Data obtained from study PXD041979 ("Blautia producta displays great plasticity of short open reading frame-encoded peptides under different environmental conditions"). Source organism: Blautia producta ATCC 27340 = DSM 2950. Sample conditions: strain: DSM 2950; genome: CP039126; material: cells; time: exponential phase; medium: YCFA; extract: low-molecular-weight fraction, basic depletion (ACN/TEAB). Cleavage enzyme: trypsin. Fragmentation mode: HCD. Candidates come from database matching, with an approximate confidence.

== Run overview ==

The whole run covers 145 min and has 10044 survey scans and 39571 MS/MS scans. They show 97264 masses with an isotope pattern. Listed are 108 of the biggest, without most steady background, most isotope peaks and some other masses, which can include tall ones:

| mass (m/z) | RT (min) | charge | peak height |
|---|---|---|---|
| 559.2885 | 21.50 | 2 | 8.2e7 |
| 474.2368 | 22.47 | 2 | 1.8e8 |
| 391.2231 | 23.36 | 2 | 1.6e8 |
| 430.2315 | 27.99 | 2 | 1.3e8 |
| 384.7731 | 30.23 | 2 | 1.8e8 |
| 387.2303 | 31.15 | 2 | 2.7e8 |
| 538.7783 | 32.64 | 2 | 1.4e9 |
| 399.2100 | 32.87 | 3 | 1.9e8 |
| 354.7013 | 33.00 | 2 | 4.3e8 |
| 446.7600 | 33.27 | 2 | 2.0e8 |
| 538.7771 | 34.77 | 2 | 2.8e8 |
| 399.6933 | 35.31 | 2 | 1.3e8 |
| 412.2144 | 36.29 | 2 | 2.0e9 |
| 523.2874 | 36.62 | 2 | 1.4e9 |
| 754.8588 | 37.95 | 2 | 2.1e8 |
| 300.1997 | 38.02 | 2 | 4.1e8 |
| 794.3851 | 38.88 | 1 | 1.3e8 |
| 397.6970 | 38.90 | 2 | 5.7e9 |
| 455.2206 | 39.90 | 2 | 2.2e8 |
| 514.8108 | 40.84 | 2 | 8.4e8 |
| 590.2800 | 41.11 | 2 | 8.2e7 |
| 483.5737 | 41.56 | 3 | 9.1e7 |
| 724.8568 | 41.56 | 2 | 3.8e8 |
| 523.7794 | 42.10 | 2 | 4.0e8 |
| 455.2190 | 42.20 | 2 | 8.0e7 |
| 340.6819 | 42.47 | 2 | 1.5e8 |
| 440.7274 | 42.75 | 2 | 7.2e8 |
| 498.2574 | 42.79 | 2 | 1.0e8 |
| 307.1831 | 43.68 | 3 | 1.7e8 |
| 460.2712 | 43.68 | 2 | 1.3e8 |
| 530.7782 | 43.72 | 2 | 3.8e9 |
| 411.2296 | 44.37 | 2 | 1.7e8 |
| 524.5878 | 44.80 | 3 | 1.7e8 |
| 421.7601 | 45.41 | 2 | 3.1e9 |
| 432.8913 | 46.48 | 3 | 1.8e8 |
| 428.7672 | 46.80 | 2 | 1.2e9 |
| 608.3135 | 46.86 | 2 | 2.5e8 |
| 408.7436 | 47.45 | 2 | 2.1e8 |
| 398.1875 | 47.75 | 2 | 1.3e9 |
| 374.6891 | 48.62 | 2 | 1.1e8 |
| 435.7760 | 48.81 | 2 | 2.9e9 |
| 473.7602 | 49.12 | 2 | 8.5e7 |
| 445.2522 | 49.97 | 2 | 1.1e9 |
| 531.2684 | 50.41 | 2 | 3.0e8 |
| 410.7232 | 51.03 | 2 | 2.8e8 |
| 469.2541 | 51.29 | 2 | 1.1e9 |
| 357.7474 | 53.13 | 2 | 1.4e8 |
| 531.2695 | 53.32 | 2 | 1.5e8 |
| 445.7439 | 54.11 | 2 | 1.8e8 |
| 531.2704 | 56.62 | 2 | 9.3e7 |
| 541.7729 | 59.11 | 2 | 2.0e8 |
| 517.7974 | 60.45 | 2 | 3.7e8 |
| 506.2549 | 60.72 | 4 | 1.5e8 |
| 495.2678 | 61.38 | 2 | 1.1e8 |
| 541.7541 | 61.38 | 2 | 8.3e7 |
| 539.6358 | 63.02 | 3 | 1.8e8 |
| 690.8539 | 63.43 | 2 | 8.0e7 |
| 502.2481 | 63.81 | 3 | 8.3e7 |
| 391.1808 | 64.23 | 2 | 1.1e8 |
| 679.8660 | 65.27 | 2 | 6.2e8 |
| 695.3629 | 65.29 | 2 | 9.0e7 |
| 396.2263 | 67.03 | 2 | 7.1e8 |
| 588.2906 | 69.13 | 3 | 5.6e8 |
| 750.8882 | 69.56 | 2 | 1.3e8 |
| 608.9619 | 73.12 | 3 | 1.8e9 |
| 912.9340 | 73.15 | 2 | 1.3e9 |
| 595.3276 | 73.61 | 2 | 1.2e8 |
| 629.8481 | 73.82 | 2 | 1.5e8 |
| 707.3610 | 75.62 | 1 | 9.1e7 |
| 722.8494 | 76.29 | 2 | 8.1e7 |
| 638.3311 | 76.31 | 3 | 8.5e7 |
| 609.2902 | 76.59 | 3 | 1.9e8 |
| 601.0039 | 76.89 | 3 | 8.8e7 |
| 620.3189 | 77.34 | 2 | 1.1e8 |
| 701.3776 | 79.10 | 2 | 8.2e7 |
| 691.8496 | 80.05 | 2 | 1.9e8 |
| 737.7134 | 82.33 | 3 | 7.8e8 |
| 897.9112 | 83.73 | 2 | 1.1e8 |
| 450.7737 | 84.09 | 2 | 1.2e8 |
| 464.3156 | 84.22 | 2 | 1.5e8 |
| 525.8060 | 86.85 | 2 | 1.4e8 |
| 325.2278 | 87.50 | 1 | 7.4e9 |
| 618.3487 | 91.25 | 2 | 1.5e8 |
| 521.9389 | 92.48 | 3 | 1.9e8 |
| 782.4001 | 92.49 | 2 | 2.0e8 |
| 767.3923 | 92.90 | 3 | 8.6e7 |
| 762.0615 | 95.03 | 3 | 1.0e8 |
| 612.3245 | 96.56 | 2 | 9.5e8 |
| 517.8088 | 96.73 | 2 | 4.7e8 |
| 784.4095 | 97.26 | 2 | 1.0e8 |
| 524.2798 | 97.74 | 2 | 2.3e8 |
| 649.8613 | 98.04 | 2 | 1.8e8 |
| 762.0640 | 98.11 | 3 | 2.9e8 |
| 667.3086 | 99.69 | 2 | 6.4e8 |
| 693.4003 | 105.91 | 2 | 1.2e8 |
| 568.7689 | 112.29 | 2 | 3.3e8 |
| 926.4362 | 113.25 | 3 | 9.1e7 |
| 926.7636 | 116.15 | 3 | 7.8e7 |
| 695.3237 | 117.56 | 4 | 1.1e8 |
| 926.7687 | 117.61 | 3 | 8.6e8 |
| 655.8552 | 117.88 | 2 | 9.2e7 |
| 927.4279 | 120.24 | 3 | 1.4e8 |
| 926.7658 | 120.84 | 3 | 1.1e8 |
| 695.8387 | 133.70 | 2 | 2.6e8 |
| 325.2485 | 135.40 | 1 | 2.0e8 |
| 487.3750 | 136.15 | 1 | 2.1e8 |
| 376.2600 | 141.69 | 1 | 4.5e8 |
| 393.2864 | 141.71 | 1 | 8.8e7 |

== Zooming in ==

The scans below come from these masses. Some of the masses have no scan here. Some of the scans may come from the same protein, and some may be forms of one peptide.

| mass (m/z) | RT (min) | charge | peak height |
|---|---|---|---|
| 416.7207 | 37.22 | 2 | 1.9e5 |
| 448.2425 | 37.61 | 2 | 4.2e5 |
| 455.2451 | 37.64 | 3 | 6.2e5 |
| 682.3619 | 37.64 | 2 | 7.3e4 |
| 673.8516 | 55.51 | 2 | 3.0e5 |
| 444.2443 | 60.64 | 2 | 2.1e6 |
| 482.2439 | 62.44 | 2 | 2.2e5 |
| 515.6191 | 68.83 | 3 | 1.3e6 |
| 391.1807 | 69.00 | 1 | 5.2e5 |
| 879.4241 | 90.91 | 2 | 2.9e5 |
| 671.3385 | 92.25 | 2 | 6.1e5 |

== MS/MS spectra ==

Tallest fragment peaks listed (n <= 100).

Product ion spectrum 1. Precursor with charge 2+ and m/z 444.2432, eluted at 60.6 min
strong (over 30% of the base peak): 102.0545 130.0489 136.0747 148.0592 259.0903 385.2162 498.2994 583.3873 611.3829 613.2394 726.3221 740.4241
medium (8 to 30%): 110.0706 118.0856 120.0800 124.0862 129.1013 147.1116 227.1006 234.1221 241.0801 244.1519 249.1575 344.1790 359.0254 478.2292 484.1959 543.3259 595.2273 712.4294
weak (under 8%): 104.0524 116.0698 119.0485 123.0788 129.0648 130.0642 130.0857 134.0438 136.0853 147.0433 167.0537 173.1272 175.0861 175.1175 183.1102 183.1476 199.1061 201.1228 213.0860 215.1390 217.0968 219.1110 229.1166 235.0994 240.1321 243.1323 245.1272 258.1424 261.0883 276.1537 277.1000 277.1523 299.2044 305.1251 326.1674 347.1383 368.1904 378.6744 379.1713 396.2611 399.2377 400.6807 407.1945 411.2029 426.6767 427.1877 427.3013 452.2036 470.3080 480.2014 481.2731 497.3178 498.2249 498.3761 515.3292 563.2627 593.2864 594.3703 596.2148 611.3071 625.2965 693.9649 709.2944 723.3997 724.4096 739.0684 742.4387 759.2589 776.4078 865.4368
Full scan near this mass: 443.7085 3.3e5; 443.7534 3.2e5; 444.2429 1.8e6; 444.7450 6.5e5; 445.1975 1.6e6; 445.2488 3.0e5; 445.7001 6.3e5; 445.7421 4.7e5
Best match: RIDLIEE
Probability correct: 0.50
Interpreted peaks: 148.06 (y_1), 277.10 (y_2), 385.22 (b_3), 498.30 (b_4), 611.38 (b_5), 740.42 (b_6), 130.05 (y_1-H2O), 259.09 (y_2-H2O), 368.19 (b_3-NH3), 481.27 (b_4-NH3), 723.40 (b_6-NH3), 470.31 (a_4), 583.39 (a_5), 712.43 (a_6), 102.05 (Imm-E)

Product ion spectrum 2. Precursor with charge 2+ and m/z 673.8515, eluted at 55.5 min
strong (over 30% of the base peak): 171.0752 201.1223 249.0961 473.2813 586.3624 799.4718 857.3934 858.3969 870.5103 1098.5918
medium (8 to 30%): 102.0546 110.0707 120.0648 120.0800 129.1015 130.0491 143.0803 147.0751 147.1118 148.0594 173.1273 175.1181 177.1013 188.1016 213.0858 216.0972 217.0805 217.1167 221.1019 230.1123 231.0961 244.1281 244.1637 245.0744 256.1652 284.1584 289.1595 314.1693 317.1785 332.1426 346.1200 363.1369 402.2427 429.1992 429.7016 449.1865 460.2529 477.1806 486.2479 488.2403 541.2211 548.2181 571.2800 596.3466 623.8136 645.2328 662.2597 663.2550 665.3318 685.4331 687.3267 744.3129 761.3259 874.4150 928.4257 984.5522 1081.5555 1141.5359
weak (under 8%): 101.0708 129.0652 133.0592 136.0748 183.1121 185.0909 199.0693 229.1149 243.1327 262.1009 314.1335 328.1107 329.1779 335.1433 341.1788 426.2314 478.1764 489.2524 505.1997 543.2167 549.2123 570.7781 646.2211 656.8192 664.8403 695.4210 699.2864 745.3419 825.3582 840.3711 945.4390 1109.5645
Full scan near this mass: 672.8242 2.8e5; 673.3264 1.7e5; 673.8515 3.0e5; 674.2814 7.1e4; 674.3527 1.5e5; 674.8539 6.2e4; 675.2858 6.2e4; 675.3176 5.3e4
Best match: [Gln->pyro-Glu]-QHNNANVLALGGR
Probability correct: 0.99
Interpreted peaks: 175.12 (y_1), 289.16 (y_3), 402.24 (y_4), 473.28 (y_5), 586.36 (y_6), 685.43 (y_7), 799.47 (y_8), 870.51 (y_9), 984.55 (y_10), 1098.59 (y_11), 249.10 (b_2), 363.14 (b_3), 477.18 (b_4), 548.22 (b_5), 662.26 (b_6), 761.33 (b_7), 874.42 (b_8), 945.44 (b_9), 645.23 (b_6-NH3), 429.20 (b_8-NH3++), 928.43 (b_9-NH3), 221.10 (a_2), 335.14 (a_3), 449.19 (a_4), 664.84 (prec-H2O++), 665.33 (prec-NH3++), 101.07 (Imm-Q), 110.07 (Imm-H)

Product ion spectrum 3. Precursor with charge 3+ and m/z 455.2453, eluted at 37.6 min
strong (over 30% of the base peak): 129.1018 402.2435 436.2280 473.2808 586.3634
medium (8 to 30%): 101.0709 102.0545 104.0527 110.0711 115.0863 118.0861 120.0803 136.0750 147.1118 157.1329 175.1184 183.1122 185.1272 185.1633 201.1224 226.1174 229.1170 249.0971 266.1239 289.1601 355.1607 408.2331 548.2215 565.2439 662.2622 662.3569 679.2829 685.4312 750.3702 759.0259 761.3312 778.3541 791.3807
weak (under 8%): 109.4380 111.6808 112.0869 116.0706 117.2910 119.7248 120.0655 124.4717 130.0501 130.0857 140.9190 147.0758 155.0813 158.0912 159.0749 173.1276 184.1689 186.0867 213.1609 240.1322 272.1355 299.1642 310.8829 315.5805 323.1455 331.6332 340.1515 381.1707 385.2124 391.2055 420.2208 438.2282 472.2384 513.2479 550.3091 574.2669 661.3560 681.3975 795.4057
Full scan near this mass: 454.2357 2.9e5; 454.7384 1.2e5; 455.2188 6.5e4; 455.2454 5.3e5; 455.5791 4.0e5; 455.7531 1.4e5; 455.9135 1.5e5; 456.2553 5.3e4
Compared with scan 2, the neutral mass is about 17.03 Da heavier. The peaks in common include scan 2's y_1, y_3, y_4, y_5, y_6 and y_7. Shifted by that mass: that scan's b_2 to 266.12, b_5 to 565.24, b_6 to 679.28, b_7 to 778.35.
Best match: QHNNANVLALGGR
Probability correct: 0.99
Interpreted peaks: 175.12 (y_1), 289.16 (y_3), 402.24 (y_4), 473.28 (y_5), 586.36 (y_6), 685.43 (y_7), 266.12 (b_2), 565.24 (b_5), 679.28 (b_6), 778.35 (b_7), 158.09 (y_1-NH3), 272.14 (y_3-NH3), 249.10 (b_2-NH3), 548.22 (b_5-NH3), 662.26 (b_6-NH3), 331.63 (b_6-NH3++), 761.33 (b_7-NH3), 381.17 (b_7-NH3++), 101.07 (a_1), 157.13 (int LA-CO), 185.13 (int LA), 186.09 (int NA), 110.07 (Imm-H), 112.09 (Imm-R-NH3)

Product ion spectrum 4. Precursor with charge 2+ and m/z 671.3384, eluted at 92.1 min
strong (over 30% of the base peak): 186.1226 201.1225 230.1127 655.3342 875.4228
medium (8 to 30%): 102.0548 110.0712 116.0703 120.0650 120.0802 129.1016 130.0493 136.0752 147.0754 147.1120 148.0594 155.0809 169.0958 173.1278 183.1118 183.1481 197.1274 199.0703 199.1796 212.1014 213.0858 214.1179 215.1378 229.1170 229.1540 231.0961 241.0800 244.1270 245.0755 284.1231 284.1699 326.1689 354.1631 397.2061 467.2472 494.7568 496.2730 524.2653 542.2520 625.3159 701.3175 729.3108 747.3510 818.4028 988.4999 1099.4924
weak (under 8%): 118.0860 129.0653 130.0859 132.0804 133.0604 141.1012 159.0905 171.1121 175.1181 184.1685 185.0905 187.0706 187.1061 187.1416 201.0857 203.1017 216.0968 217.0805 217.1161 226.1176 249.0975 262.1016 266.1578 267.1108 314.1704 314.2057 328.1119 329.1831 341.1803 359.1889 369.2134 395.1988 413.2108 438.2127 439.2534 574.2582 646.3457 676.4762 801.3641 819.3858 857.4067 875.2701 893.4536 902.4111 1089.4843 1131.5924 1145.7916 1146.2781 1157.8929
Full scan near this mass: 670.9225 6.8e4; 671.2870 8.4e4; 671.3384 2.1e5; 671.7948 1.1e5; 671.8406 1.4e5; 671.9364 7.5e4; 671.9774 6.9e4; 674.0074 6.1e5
Best match: [Gln->pyro-Glu]-QEIIGYLEEHK
Probability correct: 0.99
Interpreted peaks: 147.11 (y_1), 284.17 (y_2), 413.21 (y_3), 542.25 (y_4), 655.33 (y_5), 818.40 (y_6), 875.42 (y_7), 438.21 (y_7++), 988.50 (y_8), 494.76 (y_8++), 241.08 (b_2), 354.16 (b_3), 467.25 (b_4), 524.27 (b_5), 129.10 (y_1-H2O), 130.09 (y_1-NH3), 266.16 (y_2-H2O), 395.20 (y_3-H2O), 801.36 (y_6-NH3), 857.41 (y_7-H2O), 213.09 (a_2), 326.17 (a_3), 439.25 (a_4), 496.27 (a_5), 102.05 (Imm-E), 110.07 (Imm-H), 136.08 (Imm-Y)

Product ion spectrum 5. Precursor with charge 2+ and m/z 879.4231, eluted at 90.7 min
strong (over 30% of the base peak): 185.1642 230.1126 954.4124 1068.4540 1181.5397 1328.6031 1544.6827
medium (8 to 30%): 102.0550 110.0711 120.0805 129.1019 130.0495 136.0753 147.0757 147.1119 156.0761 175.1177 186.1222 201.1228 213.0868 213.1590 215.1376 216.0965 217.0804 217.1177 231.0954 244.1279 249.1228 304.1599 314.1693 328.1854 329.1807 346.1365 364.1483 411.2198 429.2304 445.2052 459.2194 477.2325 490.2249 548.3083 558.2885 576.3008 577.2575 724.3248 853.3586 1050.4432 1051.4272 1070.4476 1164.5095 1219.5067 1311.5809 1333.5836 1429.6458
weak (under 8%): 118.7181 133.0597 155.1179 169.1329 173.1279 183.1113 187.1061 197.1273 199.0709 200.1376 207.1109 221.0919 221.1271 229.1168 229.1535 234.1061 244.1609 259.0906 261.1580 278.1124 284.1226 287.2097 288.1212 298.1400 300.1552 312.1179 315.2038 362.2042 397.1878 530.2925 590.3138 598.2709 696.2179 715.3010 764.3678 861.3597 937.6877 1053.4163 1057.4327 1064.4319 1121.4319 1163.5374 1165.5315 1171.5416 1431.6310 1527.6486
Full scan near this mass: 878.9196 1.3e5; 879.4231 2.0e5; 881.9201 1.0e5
Best match: IVDTFLNTEFSGEER at M+1
Probability correct: 0.99
Interpreted peaks: 175.12 (y_1), 304.16 (y_2), 490.22 (y_4), 577.26 (y_5), 724.32 (y_6), 853.36 (y_7), 954.41 (y_8), 1068.45 (y_9), 1181.54 (y_10), 1328.60 (y_11), 1429.65 (y_12), 1544.68 (y_13), 213.16 (b_2), 328.19 (b_3), 429.23 (b_4), 576.30 (b_5), 1050.44 (y_9-H2O), 1051.43 (y_9-NH3), 1163.54 (y_10-H2O), 1164.51 (y_10-NH3), 1311.58 (y_11-NH3), 1527.65 (y_13-NH3), 411.22 (b_4-H2O), 558.29 (b_5-H2O), 185.16 (a_2), 548.31 (a_5), 199.07 (int DT-H2O), 213.09 (int TE-H2O), 216.10 (int NT), 217.08 (int DT), 221.13 (int TF-CO), 231.10 (int TE), 249.12 (int TF), 259.09 (int EE), 261.16 (int FL), 329.18 (int LNT), 346.14 (int DTF-H2O), 362.20 (int TFL), 364.15 (int DTF), 477.23 (int DTFL), 102.06 (Imm-E), 120.08 (Imm-F)

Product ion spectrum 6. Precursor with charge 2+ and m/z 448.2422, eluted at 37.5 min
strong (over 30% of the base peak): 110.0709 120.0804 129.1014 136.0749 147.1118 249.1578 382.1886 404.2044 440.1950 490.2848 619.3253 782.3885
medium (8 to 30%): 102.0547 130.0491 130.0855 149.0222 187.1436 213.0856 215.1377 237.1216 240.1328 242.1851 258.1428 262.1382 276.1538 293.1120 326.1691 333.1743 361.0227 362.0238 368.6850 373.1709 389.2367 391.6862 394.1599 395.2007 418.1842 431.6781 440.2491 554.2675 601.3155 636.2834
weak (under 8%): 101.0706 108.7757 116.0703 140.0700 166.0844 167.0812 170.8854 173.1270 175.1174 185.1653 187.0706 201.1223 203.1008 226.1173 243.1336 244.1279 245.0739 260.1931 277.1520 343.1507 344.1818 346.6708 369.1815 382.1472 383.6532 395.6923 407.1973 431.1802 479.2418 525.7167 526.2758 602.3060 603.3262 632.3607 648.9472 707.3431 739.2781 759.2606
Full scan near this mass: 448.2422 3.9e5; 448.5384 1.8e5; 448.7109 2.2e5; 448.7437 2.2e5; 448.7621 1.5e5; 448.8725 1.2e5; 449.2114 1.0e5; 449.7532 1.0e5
Best match: IYETLEK
Probability correct: 0.99
Interpreted peaks: 147.11 (y_1), 276.15 (y_2), 389.24 (y_3), 490.28 (y_4), 619.33 (y_5), 782.39 (y_6), 277.15 (b_2), 129.10 (y_1-H2O), 130.09 (y_1-NH3), 258.14 (y_2-H2O), 601.32 (y_5-H2O), 249.16 (a_2), 326.17 (int ETL-H2O), 344.18 (int ETL), 394.16 (int YET), 102.05 (Imm-E), 136.07 (Imm-Y)

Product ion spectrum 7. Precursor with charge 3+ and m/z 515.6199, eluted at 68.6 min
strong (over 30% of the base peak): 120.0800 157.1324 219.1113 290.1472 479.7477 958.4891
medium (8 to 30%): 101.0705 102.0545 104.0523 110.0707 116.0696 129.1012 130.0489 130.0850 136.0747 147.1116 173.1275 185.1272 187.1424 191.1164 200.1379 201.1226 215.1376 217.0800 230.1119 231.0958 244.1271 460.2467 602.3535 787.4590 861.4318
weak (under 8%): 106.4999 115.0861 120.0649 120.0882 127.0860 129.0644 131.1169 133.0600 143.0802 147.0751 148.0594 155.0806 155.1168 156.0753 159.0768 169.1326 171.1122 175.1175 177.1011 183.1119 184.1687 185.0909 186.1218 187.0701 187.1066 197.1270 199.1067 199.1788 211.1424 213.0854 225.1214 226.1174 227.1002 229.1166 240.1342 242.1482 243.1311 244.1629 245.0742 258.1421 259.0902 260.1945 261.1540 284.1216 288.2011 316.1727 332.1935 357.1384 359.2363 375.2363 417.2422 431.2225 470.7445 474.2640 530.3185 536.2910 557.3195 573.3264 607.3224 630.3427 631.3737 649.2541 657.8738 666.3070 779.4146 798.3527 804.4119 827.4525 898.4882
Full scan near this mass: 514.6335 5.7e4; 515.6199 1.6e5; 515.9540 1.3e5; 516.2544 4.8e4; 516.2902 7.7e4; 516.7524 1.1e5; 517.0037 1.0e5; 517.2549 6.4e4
Best match: AIFAAIPGSDKDIAR
Probability correct: 0.99
Interpreted peaks: 175.12 (y_1), 359.24 (y_3), 602.35 (y_5), 804.41 (y_7), 861.43 (y_8), 431.22 (y_8++), 958.49 (y_9), 479.75 (y_9++), 607.32 (y_12++), 185.13 (b_2), 332.19 (b_3), 474.26 (b_5), 536.29 (b_11++), 470.74 (y_9-H2O++), 157.13 (a_2), 290.15 (int FAA), 357.14 (int PGSD), 120.08 (Imm-F)

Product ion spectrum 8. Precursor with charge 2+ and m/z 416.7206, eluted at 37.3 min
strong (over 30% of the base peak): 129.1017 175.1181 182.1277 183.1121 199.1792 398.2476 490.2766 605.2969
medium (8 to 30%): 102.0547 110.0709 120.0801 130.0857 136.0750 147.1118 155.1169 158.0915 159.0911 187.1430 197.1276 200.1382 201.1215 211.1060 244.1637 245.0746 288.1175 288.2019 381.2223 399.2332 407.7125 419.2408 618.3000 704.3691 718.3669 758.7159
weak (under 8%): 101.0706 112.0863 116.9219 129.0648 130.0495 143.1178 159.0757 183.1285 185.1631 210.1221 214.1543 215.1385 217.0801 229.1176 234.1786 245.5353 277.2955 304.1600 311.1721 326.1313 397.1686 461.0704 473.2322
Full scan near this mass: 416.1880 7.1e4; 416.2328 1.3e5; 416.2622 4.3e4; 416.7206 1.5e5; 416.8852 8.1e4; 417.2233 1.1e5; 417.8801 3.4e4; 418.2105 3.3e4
Best match: QVDAMIR
Probability correct: 0.99
Interpreted peaks: 175.12 (y_1), 288.20 (y_2), 419.24 (y_3), 490.28 (y_4), 605.30 (y_5), 704.37 (y_6), 158.09 (y_1-NH3), 210.12 (b_2-H2O), 211.11 (b_2-NH3), 326.13 (b_3-NH3), 397.17 (b_4-NH3), 101.07 (a_1), 200.14 (a_2), 407.71 (prec-H2O++), 112.09 (Imm-R-NH3)

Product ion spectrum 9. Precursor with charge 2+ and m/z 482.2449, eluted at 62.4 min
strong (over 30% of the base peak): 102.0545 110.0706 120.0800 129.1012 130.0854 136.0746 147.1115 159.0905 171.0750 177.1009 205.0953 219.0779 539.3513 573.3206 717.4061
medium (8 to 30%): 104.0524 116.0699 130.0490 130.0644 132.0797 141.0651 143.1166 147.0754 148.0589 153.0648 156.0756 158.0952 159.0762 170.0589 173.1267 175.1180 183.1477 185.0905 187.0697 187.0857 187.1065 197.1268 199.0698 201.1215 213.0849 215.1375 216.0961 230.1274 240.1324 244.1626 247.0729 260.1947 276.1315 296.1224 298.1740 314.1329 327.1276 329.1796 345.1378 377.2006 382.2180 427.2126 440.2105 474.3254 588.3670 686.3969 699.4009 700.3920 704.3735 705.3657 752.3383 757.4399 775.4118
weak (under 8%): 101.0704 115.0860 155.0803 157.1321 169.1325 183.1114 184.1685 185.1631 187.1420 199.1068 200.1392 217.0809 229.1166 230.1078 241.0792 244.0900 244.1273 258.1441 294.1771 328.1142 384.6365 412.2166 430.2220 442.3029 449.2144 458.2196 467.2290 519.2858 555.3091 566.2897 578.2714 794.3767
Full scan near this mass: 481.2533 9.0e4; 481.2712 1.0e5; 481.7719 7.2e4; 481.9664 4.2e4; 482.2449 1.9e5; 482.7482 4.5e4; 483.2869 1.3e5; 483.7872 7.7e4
Best match: DMENTLLK
Probability correct: 0.80
Interpreted peaks: 147.11 (y_1), 260.19 (y_2), 474.33 (y_4), 588.37 (y_5), 717.41 (y_6), 247.07 (b_2), 129.10 (y_1-H2O), 130.09 (y_1-NH3), 699.40 (y_6-H2O), 219.08 (a_2), 327.13 (int ENT-H2O), 329.18 (int NTL), 345.14 (int ENT), 458.22 (int ENTL), 102.05 (Imm-E), 104.05 (Imm-M)
Probable second peptide in the scan: GFAIPVTEK [z=2] - 205.10 (b_2), 276.13 (b_3), 377.20 (y_3), 573.32 (y_5), 757.44 (y_7)

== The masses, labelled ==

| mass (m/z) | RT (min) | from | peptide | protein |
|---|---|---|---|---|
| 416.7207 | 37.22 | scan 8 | QVDAMIR | Flavodoxin (A0ABX6JJP5) |
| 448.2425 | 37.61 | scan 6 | IYETLEK | Flavodoxin (A0ABX6JJP5) |
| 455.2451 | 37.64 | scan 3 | QHNNANVLALGGR | rpiB |
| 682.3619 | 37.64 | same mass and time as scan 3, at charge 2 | QHNNANVLALGGR | rpiB |
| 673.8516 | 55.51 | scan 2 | [Gln->pyro-Glu]-QHNNANVLALGGR | rpiB |
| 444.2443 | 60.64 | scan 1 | RIDLIEE (uncertain) | rpiB, if the peptide is right |
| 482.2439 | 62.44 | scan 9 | DMENTLLK (uncertain) | Uncharacterized protein (A0ABX6JDS3), if the peptide is right |
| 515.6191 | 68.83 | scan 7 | AIFAAIPGSDKDIAR | Flavodoxin (A0ABX6JJP5) |
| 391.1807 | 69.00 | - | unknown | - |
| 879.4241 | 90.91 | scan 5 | IVDTFLNTEFSGEER at M+1 | rpiB |
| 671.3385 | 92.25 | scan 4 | [Gln->pyro-Glu]-QEIIGYLEEHK | rpiB |

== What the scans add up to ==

- Scans 2, 3, 4 and 5: 3 peptides of Ribose 5-phosphate isomerase B (rpiB, A0ABX6JCZ3). These scans cover residues 15-25, 96-108 and 118-132 of its 142 residues. Scan 1 may belong here too.
- Scans 6, 7 and 8: 3 peptides of Flavodoxin (GXM18_28495, A0ABX6JJP5). These scans cover residues 20-34, 135-141 and 165-171 of its 174 residues.